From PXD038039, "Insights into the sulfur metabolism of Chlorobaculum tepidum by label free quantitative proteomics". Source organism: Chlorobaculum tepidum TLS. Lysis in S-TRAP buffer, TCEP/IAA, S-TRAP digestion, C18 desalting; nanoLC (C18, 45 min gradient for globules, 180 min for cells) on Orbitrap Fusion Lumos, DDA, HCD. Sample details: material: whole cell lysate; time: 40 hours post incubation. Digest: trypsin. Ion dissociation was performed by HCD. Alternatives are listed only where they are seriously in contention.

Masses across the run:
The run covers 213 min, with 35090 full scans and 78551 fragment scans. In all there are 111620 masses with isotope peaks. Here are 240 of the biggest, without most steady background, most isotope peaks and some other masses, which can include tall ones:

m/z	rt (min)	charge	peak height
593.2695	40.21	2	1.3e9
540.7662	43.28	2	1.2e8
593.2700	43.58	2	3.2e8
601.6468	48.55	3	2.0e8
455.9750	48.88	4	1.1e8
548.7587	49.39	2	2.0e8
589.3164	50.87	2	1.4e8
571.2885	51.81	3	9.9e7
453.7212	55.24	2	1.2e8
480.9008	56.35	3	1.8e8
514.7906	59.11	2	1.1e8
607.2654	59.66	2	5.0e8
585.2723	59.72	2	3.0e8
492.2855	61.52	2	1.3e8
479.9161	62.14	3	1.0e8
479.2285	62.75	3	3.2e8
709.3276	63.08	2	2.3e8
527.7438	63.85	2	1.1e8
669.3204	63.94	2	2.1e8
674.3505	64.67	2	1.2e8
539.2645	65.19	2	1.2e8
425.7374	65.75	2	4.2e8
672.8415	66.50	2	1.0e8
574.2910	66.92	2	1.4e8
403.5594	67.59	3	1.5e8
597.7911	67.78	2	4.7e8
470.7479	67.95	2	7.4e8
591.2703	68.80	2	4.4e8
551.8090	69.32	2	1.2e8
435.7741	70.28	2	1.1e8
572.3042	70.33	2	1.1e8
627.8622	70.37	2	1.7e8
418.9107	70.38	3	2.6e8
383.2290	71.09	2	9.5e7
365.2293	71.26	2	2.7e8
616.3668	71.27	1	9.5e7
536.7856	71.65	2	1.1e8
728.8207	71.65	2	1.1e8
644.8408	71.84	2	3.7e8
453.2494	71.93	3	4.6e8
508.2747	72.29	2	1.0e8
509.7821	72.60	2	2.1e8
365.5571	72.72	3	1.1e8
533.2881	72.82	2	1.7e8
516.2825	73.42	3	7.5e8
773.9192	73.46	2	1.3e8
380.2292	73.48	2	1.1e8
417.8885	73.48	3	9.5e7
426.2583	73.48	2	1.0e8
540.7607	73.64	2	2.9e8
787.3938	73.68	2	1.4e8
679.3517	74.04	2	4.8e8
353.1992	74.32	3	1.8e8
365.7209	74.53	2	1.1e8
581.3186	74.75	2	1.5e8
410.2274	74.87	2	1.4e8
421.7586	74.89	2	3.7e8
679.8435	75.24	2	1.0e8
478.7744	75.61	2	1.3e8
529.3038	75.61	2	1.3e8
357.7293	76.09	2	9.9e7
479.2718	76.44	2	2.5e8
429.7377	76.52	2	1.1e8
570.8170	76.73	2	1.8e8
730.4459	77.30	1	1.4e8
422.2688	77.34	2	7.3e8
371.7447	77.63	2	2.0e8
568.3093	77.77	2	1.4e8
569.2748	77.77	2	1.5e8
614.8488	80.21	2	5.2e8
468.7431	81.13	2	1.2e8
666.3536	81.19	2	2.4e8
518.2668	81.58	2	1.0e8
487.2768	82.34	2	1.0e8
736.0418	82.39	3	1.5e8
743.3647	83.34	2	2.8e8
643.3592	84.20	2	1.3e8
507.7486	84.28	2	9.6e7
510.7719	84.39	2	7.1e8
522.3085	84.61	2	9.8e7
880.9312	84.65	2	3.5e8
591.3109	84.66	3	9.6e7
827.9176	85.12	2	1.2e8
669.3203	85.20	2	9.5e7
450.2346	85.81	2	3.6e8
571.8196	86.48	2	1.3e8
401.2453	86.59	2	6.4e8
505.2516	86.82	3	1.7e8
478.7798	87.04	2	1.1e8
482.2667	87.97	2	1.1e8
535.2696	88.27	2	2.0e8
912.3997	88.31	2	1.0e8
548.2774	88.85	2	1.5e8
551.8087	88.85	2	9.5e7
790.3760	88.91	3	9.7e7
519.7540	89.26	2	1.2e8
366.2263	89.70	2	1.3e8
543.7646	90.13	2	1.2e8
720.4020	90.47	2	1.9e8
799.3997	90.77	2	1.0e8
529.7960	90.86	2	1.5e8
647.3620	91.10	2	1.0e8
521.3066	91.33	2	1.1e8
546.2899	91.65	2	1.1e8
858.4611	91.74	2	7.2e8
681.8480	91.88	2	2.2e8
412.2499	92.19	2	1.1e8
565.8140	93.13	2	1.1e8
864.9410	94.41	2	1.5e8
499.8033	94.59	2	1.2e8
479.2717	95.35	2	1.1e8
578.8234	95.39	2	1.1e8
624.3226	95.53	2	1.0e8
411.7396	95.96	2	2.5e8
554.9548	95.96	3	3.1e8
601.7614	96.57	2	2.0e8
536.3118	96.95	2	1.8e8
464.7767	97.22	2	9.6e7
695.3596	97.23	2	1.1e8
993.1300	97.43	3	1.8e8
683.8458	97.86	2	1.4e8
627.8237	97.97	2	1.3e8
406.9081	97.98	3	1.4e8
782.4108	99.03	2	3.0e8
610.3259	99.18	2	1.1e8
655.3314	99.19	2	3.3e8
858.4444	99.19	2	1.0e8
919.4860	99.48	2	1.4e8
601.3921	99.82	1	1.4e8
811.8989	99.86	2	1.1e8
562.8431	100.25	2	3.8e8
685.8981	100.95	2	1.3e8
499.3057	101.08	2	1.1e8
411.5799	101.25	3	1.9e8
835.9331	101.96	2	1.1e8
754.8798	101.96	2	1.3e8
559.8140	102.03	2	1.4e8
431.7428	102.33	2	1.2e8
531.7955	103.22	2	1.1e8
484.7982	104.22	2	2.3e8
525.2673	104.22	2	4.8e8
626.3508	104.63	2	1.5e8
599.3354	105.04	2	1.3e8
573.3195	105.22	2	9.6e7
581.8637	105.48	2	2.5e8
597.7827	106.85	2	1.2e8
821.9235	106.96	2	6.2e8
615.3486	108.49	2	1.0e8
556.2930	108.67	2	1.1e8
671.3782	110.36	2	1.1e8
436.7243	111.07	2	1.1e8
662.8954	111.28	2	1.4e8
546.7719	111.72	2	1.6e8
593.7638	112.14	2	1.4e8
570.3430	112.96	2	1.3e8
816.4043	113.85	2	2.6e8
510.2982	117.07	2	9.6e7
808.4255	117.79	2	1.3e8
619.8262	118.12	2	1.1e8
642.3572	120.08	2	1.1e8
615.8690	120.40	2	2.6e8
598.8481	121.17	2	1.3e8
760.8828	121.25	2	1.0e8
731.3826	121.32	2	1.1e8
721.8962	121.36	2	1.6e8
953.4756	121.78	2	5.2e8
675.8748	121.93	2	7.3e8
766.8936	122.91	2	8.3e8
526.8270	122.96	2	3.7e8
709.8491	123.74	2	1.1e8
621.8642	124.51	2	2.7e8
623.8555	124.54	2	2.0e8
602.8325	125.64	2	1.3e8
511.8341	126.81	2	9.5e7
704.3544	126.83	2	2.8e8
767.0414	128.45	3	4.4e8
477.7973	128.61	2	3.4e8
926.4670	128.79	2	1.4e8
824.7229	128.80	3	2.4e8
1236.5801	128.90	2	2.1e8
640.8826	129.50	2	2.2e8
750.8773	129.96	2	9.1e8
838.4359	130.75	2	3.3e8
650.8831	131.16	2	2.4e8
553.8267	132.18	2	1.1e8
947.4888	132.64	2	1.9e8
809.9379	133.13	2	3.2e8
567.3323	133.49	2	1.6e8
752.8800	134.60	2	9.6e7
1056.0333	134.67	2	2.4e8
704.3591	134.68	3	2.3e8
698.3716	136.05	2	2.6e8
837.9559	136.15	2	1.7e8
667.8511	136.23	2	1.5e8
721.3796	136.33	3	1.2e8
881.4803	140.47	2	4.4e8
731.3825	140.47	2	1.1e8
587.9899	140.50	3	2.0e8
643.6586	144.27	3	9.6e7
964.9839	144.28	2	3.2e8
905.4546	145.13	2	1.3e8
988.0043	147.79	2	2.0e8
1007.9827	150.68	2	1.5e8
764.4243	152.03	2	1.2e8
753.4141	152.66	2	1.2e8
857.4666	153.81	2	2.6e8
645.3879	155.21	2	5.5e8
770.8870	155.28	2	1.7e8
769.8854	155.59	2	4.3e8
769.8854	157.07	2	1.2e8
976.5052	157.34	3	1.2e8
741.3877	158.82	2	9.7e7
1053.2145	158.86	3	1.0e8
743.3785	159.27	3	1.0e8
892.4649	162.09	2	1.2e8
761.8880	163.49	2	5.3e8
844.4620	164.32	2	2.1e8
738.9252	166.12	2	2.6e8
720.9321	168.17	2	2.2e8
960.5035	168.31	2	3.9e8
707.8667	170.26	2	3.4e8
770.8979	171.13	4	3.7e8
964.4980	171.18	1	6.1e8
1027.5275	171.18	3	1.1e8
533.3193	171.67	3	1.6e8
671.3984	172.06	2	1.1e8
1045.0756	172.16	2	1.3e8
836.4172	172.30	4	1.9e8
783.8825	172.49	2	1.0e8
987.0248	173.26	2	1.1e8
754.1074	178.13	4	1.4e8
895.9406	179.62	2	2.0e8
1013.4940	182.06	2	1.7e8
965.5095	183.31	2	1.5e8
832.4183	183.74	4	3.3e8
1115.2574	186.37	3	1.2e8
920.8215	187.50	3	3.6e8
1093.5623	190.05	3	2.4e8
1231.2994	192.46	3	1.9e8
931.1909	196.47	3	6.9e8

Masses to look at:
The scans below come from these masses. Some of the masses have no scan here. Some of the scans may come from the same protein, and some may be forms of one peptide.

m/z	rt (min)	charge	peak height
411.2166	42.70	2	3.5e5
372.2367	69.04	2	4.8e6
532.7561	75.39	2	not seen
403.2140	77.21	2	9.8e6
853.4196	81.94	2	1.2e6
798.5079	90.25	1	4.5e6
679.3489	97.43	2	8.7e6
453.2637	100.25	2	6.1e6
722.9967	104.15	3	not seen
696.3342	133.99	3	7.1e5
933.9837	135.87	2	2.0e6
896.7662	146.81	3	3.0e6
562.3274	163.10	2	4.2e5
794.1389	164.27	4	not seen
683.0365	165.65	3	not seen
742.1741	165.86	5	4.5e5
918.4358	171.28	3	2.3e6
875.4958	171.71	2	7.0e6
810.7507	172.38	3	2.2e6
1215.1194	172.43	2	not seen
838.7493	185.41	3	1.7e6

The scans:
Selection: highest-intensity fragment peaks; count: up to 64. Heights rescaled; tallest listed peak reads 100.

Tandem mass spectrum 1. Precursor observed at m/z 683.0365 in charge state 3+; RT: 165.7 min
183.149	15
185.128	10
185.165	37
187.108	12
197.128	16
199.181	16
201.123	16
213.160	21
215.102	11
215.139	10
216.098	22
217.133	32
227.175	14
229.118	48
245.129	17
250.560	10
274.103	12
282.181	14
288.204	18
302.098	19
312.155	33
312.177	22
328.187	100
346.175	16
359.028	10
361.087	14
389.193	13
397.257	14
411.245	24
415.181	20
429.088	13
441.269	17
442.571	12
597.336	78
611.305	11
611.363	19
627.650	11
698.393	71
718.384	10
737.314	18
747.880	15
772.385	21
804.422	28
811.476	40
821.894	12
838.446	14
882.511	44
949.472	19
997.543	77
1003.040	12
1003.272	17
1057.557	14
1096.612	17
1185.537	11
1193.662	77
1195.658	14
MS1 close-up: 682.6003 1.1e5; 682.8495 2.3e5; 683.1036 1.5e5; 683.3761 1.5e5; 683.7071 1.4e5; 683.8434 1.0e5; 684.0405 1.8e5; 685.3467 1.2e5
Marked peaks: 185.128 internal AL; 185.165 internal VL-CO; 187.108 internal DV-CO; 197.128 internal PV; 199.181 internal LL-CO; 201.123 a2; 213.160 internal VL; 215.102 internal DV; 227.175 internal LL; 229.118 b2; 312.155 internal PVD; 312.177 y2; 328.187 b3; 411.245 y3; 441.269 b4; 597.336 y11++; 611.363 y5; 698.393 y6; 811.476 y7; 882.511 y8; 997.543 y9; 1096.612 y10; 1193.662 y11
Candidate: LDVLLNGEPVDALSSIVHR - probable
Source protein: Elongation factor 4 (lepA, Q8KCH0)

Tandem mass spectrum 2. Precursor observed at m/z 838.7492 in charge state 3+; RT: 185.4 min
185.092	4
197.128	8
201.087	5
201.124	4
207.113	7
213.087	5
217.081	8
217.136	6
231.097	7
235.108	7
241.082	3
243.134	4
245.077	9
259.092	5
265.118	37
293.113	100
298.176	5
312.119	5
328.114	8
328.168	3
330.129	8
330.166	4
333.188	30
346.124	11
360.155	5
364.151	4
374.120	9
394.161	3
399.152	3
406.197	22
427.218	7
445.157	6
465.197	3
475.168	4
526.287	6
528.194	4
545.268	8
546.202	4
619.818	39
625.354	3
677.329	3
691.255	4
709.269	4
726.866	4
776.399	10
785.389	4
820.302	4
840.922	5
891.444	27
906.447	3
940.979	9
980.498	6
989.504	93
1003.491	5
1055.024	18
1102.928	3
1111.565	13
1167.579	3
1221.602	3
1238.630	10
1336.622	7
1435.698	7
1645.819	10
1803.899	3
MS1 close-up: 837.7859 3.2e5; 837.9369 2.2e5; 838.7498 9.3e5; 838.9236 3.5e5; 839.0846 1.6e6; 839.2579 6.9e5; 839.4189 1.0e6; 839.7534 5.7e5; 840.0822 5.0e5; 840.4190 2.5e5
Marked peaks: 185.092 internal PD-CO; 197.128 internal PV; 201.124 internal VT; 213.087 internal PD; 231.097 internal TE; 243.134 internal EI; 265.118 a2; 293.113 b2; 298.176 internal PVT; 328.168 internal MPV; 330.166 internal VTE; 333.188 y3; 406.197 b3; 427.218 internal PVTE; 526.287 internal PVTEV; 545.268 y5; 619.818 y11++; 625.354 internal PVTEVV; 677.329 y12++; 726.866 y13++; 776.399 y14++; 785.389 y7-NH3; 840.922 y15++; 891.444 y16++; 940.979 y17++; 980.498 y18-H2O++; 989.504 y18++; 1003.491 y9-NH3; 1055.024 y19++; 1111.565 y20++; 1221.602 y11-NH3; 1238.630 y11; 1336.622 y12-NH3; 1435.698 y13-NH3
Candidate: YEIMPVTEVVDAFFATRPDASR - secure
Source protein: NH(3)-dependent NAD(+) synthetase (nadE, Q8KEX2)

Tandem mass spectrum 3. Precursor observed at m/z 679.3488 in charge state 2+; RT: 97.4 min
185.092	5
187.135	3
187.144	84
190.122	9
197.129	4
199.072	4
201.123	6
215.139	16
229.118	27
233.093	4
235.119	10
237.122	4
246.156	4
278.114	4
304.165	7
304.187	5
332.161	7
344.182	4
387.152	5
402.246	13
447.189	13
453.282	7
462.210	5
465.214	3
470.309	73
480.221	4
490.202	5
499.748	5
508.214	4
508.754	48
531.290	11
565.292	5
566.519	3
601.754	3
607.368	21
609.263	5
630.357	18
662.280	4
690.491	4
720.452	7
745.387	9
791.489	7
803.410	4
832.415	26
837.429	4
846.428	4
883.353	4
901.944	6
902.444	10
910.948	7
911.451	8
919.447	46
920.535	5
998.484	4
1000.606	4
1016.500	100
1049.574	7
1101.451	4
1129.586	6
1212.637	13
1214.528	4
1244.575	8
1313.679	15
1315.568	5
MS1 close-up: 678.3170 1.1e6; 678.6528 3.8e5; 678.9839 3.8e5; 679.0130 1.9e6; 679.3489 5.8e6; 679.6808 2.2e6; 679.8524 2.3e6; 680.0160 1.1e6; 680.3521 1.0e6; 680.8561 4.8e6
Marked peaks: 185.092 internal PS; 201.123 a2; 229.118 b2; 246.156 y2; 387.152 internal PSSD; 402.246 y4; 499.748 y10-H2O++; 508.754 y10++; 531.290 y5; 565.292 y11++; 630.357 y6; 745.387 y7; 832.415 y8; 919.447 y9; 998.484 y10-H2O; 1016.500 y10; 1129.586 y11
Candidate: IDLPSSDVEGVAR - secure
Source protein: Elongation factor 4 (lepA, Q8KCH0)

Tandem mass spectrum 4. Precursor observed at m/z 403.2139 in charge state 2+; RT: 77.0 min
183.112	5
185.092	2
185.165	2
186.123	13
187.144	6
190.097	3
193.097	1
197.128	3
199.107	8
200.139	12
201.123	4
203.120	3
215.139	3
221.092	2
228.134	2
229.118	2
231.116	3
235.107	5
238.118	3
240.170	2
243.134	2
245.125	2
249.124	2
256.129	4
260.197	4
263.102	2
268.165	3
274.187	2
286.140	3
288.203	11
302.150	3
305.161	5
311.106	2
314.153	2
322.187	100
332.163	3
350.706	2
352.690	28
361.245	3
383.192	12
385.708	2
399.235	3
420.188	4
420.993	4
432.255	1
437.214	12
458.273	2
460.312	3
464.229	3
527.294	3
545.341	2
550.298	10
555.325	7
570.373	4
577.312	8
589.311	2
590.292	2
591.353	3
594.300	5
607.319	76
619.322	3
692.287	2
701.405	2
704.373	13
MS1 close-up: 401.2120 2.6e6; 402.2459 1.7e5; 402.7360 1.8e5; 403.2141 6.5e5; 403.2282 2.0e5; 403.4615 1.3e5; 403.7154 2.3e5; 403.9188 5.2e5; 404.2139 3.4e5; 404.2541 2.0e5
Marked peaks: 199.107 b2; 201.123 internal ID-CO; 228.134 a3; 229.118 internal ID; 235.107 internal DF-CO; 238.118 b3-H2O; 256.129 b3; 263.102 internal DF; 268.165 internal PGI; 286.140 internal GID; 305.161 y2-NH3; 322.187 y2; 352.690 y6++; 383.192 internal PGID; 420.188 y3-NH3; 437.214 y3; 550.298 y4; 589.311 y5-H2O; 590.292 y5-NH3; 607.319 y5; 704.373 y6
Candidate: TPGIDFR - secure
Source protein: NH(3)-dependent NAD(+) synthetase (nadE, Q8KEX2)

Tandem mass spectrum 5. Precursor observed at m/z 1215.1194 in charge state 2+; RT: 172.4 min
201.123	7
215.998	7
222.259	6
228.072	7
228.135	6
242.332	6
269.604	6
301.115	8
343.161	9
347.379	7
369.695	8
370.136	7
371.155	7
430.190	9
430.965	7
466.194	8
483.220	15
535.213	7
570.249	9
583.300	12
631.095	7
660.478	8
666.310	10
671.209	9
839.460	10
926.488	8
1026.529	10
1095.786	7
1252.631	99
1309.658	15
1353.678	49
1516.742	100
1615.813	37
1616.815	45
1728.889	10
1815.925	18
Marked peaks: 201.123 b2; 228.135 internal LN; 301.115 internal NDA; 343.161 internal LND; 430.190 internal SLND; 583.300 y5; 1026.529 y10; 1252.631 y12; 1353.678 y13; 1516.742 y14; 1615.813 y15; 1616.815 y15 isotope; 1728.889 y16; 1815.925 y17
Candidate: LSLNDASLVYTPETSAALGFGFR - probable
Source protein: Elongation factor 4 (lepA, Q8KCH0)

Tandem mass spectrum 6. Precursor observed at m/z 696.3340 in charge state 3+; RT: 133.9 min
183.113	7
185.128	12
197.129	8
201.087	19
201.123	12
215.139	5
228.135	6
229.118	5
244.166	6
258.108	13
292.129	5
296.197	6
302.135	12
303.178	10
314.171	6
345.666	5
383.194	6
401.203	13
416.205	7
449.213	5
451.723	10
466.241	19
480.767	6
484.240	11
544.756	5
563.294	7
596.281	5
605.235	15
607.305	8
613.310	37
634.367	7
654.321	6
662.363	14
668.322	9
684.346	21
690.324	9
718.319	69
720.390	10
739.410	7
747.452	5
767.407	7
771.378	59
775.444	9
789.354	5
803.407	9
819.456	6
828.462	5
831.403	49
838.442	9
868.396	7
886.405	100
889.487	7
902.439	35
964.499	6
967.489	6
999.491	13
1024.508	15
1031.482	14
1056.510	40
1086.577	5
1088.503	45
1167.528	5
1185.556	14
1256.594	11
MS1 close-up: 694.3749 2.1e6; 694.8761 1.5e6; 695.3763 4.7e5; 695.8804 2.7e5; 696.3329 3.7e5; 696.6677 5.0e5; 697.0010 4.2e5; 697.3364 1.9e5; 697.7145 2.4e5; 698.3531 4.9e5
Marked peaks: 185.128 internal AI; 201.087 internal AE; 201.123 internal ID-CO; 229.118 internal ID; 258.108 internal AEG; 292.129 internal YQ; 303.178 y2; 314.171 internal LAE; 416.205 b7++; 449.213 y3-NH3; 451.723 b8++; 466.241 y3; 544.756 b10++; 596.281 y4-NH3; 605.235 b5; 613.310 y4; 654.321 b6-CH4SO; 684.346 y5; 690.324 precursor-H2O+++; 718.319 b6; 767.407 b7-CH4SO; 771.378 y6; 803.407 a7; 831.403 b7; 838.442 b8-CH4SO; 868.396 y7-H2O; 886.405 y7; 902.439 b8; 967.489 b9-CH4SO; 999.491 y8; 1024.508 b10-CH4SO; 1031.482 b9; 1056.510 y9; 1088.503 b10; 1185.556 y10; 1256.594 y11
Candidate: M[+15.9949]DRDAILAEGIDSAFYQR - secure
Source protein: NH(3)-dependent NAD(+) synthetase (nadE, Q8KEX2)

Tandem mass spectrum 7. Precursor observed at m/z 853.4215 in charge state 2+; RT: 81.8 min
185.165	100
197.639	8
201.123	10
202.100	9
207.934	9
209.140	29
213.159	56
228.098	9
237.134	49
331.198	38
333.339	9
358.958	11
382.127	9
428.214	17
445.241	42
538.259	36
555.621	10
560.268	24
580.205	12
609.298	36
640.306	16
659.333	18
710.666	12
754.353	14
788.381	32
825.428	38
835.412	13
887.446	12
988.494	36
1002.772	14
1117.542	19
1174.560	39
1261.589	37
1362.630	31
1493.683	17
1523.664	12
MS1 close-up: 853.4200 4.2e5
Marked peaks: 185.165 a2; 201.123 internal TV; 213.159 b2; 331.198 y3; 428.214 y4-NH3; 445.241 b4; 560.268 y5; 659.333 y6; 788.381 y7; 887.446 y8; 988.494 y9; 1117.542 y10; 1174.560 y11; 1261.589 b12; 1362.630 y13; 1493.683 y14
Candidate: VIMTSGETVEVDNPSK - secure
Source protein: Elongation factor 4 (lepA, Q8KCH0)

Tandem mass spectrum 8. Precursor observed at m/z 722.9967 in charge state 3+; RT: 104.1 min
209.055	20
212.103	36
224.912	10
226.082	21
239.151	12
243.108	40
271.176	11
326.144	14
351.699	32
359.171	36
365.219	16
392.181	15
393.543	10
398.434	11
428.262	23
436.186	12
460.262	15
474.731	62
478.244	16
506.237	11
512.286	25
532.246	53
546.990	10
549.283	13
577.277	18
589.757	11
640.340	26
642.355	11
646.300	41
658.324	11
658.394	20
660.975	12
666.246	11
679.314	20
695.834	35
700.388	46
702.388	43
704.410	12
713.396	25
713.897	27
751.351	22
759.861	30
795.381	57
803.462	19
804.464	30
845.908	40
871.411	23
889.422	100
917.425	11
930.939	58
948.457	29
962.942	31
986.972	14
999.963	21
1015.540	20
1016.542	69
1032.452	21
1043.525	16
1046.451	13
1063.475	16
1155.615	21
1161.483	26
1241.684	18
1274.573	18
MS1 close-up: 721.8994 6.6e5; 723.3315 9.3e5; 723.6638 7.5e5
Marked peaks: 226.082 b2-NH3; 243.108 b2; 326.144 b3-CH4SO; 351.699 y5++; 460.262 y3; 474.731 y7++; 532.246 y8++; 589.757 y9++; 646.300 y10++; 695.834 y11++; 702.388 y5; 751.351 y12-NH3++; 759.861 y12++; 795.381 y13++; 845.908 y14++; 889.422 y15++; 930.939 y16-CH4SO++; 948.457 y7; 962.942 y16++; 1046.451 y8-NH3; 1063.475 y8; 1161.483 y9-NH3; 1274.573 y10-NH3
Candidate: NQM[+15.9949]STAQVLDDMDLERER - secure
Source protein: Elongation factor 4 (lepA, Q8KCH0)

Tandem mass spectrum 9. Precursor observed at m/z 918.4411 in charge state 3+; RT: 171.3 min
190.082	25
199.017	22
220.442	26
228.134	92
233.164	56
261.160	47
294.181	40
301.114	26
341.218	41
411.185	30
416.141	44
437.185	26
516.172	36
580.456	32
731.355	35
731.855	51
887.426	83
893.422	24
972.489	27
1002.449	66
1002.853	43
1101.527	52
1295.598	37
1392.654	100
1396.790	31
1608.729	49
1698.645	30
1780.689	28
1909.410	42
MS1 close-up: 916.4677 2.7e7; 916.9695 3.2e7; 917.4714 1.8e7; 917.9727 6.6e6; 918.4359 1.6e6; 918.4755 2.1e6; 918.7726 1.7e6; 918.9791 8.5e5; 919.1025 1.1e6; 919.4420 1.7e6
Marked peaks: 301.114 b3; 341.218 internal ILN; 416.141 b4; 887.426 y7; 1002.449 y8; 1101.527 y9; 1295.598 y11; 1392.654 y12; 1608.729 y14
Candidate: DGQDYILNLIDTPGHVDFSYEVSR - probable
Source protein: Elongation factor 4 (lepA, Q8KCH0)

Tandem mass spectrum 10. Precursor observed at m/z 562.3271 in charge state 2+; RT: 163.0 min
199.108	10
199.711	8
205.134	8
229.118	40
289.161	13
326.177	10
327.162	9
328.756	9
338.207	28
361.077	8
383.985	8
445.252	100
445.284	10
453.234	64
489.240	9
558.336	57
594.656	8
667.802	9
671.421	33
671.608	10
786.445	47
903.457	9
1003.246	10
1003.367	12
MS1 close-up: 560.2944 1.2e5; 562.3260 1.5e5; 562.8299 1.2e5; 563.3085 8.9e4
Marked peaks: 229.118 internal ID; 289.161 y2; 338.207 b3; 445.252 y4; 453.234 b4; 558.336 y5; 671.421 y6; 786.445 y7
Candidate: [-17.0265]-QIIDLIGVNR - secure
Source protein: Elongation factor 4 (lepA, Q8KCH0)

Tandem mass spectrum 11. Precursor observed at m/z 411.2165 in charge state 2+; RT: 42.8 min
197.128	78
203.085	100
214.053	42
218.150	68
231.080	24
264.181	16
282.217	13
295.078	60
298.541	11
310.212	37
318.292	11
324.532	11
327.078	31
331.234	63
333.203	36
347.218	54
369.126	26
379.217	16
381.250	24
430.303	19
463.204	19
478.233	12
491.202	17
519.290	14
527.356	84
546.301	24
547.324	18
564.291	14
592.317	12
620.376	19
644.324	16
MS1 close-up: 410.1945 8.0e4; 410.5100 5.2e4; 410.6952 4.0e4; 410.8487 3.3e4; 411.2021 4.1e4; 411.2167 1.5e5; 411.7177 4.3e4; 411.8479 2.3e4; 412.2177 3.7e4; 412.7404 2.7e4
Marked peaks: 218.150 y2; 231.080 b2-CH4SO; 264.181 y5++; 295.078 b2; 310.212 internal PVI; 331.234 y3; 379.217 precursor-CH4SO++; 381.250 internal PVIA; 430.303 y4; 463.204 a4; 491.202 b4; 527.356 y5
Candidate: M[+15.9949]M[+15.9949]PVIAK - secure
Source protein: NH(3)-dependent NAD(+) synthetase (nadE, Q8KEX2)

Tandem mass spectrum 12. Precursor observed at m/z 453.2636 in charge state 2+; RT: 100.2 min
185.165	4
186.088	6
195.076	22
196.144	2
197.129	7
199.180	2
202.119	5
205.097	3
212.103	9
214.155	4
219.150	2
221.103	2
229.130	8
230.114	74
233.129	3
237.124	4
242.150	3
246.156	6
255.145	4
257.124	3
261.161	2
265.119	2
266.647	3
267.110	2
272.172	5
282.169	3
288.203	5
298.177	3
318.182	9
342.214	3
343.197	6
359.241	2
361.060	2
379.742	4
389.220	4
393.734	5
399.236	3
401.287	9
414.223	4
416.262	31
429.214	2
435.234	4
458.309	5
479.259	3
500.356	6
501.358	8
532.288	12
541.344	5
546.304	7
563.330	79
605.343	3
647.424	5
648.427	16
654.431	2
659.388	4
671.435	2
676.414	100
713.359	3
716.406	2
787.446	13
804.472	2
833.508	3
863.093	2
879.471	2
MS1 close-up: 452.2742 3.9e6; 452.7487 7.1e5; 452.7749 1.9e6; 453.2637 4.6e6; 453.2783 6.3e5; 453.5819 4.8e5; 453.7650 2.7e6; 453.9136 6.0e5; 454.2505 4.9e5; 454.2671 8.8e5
Marked peaks: 202.119 a2; 205.097 internal FG; 212.103 b2-H2O; 214.155 internal QI-CO; 229.130 y2-NH3; 230.114 b2; 242.150 internal QI; 246.156 y2; 261.161 internal IF; 282.169 y5++; 318.182 internal IFG; 342.214 y3-NH3; 343.197 b3; 359.241 y3; 389.220 internal QIF; 399.236 y4-NH3; 416.262 y4; 546.304 y5-NH3; 563.330 y5; 659.388 y6-NH3; 676.414 y6; 787.446 y7-NH3; 804.472 y7
Candidate: TQIFGLAR - secure
Source protein: NH(3)-dependent NAD(+) synthetase (nadE, Q8KEX2)
Probably mixed in: AGQFVIIR (2+), giving 257.124 b3; 288.203 y2; 401.287 y3; 500.356 y4; 647.424 y5

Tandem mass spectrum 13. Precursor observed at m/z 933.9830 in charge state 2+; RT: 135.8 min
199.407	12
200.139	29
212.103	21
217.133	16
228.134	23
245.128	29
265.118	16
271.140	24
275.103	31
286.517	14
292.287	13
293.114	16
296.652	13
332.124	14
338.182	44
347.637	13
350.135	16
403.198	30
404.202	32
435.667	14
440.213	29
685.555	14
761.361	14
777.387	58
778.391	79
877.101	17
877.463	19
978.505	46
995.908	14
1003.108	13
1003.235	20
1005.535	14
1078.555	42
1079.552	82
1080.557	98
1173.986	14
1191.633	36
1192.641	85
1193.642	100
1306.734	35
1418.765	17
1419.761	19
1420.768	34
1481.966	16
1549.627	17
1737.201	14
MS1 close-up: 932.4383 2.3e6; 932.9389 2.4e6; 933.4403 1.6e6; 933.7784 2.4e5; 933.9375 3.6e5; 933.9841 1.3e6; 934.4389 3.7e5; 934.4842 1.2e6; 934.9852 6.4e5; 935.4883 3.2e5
Marked peaks: 265.118 a2; 271.140 internal GVN; 275.103 b2-H2O; 293.114 b2; 332.124 b3-H2O; 338.182 y2; 350.135 b3; 440.213 internal PNVE; 777.387 y6; 1078.555 y9; 1191.633 y10; 1418.765 y12; 1419.761 y12 isotope
Candidate: EYGVNIITTVPNVEYR - probable
Source protein: Elongation factor 4 (lepA, Q8KCH0)

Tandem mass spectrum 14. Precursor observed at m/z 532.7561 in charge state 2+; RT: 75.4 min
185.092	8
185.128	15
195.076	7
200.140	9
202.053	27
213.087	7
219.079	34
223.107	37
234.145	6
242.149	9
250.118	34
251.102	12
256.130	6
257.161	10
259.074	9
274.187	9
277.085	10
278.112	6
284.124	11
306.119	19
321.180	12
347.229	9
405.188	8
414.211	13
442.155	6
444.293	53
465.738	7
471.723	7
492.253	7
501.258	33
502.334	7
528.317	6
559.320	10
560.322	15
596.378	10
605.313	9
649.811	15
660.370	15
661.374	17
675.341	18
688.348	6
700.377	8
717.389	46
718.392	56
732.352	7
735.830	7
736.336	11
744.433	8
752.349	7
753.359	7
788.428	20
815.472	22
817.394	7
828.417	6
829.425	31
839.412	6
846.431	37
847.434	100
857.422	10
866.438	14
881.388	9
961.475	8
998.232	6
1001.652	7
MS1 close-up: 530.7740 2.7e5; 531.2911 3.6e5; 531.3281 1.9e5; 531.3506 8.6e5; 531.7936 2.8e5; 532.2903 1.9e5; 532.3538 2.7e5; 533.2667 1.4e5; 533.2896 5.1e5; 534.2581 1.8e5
Marked peaks: 213.087 b2-CH4SO; 259.074 b2-H2O; 277.085 b2; 560.322 y5; 675.341 y6; 788.428 y7
Candidate: [+42.0106]-M[+15.9949]SLDNNKGK - probable
Source protein: Transcriptional regulator, Crp/Fnr family (CT1719, Q8KBR5)

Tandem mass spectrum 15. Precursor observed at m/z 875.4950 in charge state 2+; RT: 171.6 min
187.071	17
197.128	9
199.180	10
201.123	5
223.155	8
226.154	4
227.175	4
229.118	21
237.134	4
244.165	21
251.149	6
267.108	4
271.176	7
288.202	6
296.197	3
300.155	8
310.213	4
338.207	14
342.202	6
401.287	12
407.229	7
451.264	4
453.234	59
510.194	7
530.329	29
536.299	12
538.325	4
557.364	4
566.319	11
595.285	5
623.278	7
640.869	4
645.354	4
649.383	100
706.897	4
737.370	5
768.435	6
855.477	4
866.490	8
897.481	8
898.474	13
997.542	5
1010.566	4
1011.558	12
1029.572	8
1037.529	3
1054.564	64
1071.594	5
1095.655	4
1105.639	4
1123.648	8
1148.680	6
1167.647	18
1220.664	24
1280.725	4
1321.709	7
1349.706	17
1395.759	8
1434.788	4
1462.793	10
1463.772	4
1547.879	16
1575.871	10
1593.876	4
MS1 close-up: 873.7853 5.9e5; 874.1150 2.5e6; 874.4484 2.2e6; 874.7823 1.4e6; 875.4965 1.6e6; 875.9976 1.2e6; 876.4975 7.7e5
Relative to scan 10, the neutral mass is about 626.34 Da heavier. Recurring here: that scan's b3 and b4. Shifted by that mass: scan 10's y4 to 1071.594 (y9 here).
Marked peaks: 197.128 a2; 199.180 internal II-CO; 201.123 internal ID-CO; 227.175 internal II; 229.118 internal ID; 271.176 y2-NH3; 288.202 y2; 310.213 a3; 338.207 b3; 342.202 internal IID; 401.287 y3; 453.234 b4; 530.329 y4; 536.299 y9++; 538.325 a5; 566.319 b5; 640.869 y11-NH3++; 645.354 y5; 649.383 y11++; 706.897 y12++; 866.490 precursor-H2O++; 897.481 y7-H2O; 898.474 y7-NH3; 997.542 y8-NH3; 1054.564 y9-NH3; 1071.594 y9; 1105.639 b10; 1167.647 y10-NH3; 1220.664 b11; 1280.725 y11-NH3; 1321.709 a12; 1349.706 b12; 1395.759 y12-NH3; 1434.788 a13; 1462.793 b13; 1547.879 a14; 1575.871 b14
Candidate: [-17.0265]-QIIDLIGVNRDEILR - secure
Source protein: Elongation factor 4 (lepA, Q8KCH0)

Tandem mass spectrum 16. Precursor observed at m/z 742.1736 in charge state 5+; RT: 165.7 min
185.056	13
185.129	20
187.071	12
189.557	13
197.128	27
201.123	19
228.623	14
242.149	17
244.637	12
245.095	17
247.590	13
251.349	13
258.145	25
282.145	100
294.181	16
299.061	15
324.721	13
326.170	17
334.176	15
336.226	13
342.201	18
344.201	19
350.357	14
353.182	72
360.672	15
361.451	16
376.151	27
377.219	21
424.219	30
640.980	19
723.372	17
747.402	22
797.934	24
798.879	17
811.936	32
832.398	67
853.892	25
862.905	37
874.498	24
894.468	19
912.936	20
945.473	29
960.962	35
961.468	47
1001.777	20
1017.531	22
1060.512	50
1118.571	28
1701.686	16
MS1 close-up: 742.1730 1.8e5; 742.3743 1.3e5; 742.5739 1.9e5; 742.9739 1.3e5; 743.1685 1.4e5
Marked peaks: 185.129 b2; 242.149 b3; 258.145 y2-H2O; 326.170 internal PVE; 334.176 internal VFS; 640.980 y16+++; 747.402 b7; 811.936 b15++; 853.892 y14-H2O++; 862.905 y14++; 874.498 y7; 960.962 y16++; 961.468 y16++ isotope; 1118.571 y9
Candidate: LAGYKDVKPM[+15.9949]VFSGLYPVESNEFEDLRESLEK picked at isotope +1 - probable
Source protein: Elongation factor 4 (lepA, Q8KCH0)

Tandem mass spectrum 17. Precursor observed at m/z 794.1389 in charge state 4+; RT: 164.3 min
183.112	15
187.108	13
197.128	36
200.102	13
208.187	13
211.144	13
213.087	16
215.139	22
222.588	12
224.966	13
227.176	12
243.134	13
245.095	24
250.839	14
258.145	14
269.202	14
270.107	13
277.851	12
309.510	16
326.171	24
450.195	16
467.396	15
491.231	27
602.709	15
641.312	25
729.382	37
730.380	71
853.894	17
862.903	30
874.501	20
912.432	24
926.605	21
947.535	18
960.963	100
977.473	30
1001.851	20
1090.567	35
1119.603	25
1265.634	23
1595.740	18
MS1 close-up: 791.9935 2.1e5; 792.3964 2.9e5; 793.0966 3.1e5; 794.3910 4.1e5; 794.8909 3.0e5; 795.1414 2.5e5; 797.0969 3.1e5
Marked peaks: 187.108 a2; 258.145 y2-H2O; 326.171 b3-NH3; 491.231 internal PM[+15.9949]VF; 853.894 y14-H2O++; 862.903 y14++; 874.501 y7; 912.432 y15++; 960.963 y16++; 977.473 b9; 1090.567 b10; 1265.634 y10; 1595.740 y13
Candidate: DVKPM[+15.9949]VFSGLYPVESNEFEDLRESLEK - probable
Source protein: Elongation factor 4 (lepA, Q8KCH0)

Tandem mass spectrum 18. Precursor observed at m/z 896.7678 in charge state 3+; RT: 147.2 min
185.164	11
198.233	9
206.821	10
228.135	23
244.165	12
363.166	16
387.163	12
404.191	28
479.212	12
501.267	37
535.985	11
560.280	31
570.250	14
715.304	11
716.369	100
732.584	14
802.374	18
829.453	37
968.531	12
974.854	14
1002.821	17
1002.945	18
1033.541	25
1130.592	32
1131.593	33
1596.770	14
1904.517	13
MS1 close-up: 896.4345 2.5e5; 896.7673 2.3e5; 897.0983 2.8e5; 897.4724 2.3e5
Marked peaks: none
Candidate: none found

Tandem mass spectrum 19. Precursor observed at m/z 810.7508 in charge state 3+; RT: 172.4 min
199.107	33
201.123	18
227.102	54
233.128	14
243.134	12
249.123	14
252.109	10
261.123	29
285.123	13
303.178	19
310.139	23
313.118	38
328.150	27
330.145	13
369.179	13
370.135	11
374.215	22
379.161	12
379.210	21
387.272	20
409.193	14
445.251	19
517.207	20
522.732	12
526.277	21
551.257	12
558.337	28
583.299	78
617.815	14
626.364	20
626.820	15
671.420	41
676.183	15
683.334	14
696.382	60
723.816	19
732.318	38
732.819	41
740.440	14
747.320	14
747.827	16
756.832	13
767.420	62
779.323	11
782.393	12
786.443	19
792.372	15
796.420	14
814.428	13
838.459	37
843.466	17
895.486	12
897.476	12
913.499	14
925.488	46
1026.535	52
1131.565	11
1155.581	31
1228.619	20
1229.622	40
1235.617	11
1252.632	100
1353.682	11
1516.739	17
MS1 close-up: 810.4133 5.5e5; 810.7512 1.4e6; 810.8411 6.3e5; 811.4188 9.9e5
Marked peaks: 199.107 internal TP; 201.123 b2; 227.102 internal PE; 310.139 internal TPE-H2O; 328.150 internal TPE; 379.210 y3; 526.277 y4; 583.299 y5; 617.815 y12-H2O++; 626.820 y12++; 683.334 b7-H2O; 696.382 y6; 767.420 y7; 796.420 b8-H2O; 814.428 b8; 838.459 y8; 895.486 b9-H2O; 913.499 b9; 925.488 y9; 1026.535 y10; 1155.581 y11; 1235.617 y12-NH3; 1252.632 y12; 1353.682 y13; 1516.739 y14
Candidate: LSLNDASLVYTPETSAALGFGFR picked at isotope +1 - secure
Source protein: Elongation factor 4 (lepA, Q8KCH0)

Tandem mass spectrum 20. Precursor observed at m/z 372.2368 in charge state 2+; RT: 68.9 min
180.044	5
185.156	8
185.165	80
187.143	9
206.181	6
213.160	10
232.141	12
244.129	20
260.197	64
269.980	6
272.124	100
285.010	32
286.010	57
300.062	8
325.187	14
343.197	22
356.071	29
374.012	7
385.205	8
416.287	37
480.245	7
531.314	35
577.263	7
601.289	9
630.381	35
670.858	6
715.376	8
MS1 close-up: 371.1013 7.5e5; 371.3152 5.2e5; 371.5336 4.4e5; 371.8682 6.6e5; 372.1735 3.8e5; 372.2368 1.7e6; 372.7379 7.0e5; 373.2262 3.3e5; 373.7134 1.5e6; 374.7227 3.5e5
Marked peaks: 185.165 a2; 213.160 b2; 260.197 y2; 272.124 internal VDG; 385.205 b4; 416.287 y4; 531.314 y5; 630.381 y6
Candidate: IVDGVLK - secure
Source protein: Elongation factor 4 (lepA, Q8KCH0)

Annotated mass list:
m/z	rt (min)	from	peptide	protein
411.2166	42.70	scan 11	M[+15.9949]M[+15.9949]PVIAK	nadE
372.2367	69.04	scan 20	IVDGVLK	lepA
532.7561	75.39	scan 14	[+42.0106]-M[+15.9949]SLDNNKGK	Transcriptional regulator, Crp/Fnr family (Q8KBR5)
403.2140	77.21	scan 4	TPGIDFR	nadE
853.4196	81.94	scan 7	VIMTSGETVEVDNPSK	lepA
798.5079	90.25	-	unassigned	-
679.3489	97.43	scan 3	IDLPSSDVEGVAR	lepA
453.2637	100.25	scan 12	TQIFGLAR	nadE
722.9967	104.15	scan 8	NQM[+15.9949]STAQVLDDMDLERER	lepA
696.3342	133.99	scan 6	M[+15.9949]DRDAILAEGIDSAFYQR	nadE
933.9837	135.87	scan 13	EYGVNIITTVPNVEYR	lepA
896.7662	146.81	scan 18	unassigned	-
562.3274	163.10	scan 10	[-17.0265]-QIIDLIGVNR	lepA
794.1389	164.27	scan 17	DVKPM[+15.9949]VFSGLYPVESNEFEDLRESLEK	lepA
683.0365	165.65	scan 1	LDVLLNGEPVDALSSIVHR	lepA
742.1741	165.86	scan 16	LAGYKDVKPM[+15.9949]VFSGLYPVESNEFEDLRESLEK picked at isotope +1	lepA
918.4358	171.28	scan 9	DGQDYILNLIDTPGHVDFSYEVSR	lepA
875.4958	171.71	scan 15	[-17.0265]-QIIDLIGVNRDEILR	lepA
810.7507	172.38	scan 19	LSLNDASLVYTPETSAALGFGFR picked at isotope +1	lepA
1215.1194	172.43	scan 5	LSLNDASLVYTPETSAALGFGFR	lepA
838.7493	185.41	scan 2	YEIMPVTEVVDAFFATRPDASR	nadE

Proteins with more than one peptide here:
- Scans 1, 3, 5, 7, 8, 9, 10, 13, 15, 16, 17, 19 and 20: 12 peptides of Elongation factor 4 (lepA, Q8KCH0). These scans cover residues 41-58, 75-98, 141-168, 220-226, 293-347, 366-397 and 492-510 of its 605 residues.
- Scans 2, 4, 6, 11 and 12: 5 peptides of NH(3)-dependent NAD(+) synthetase (nadE, Q8KEX2). These scans cover residues 88-109, 168-175, 221-238, 251-257 and 262-268 of its 277 residues.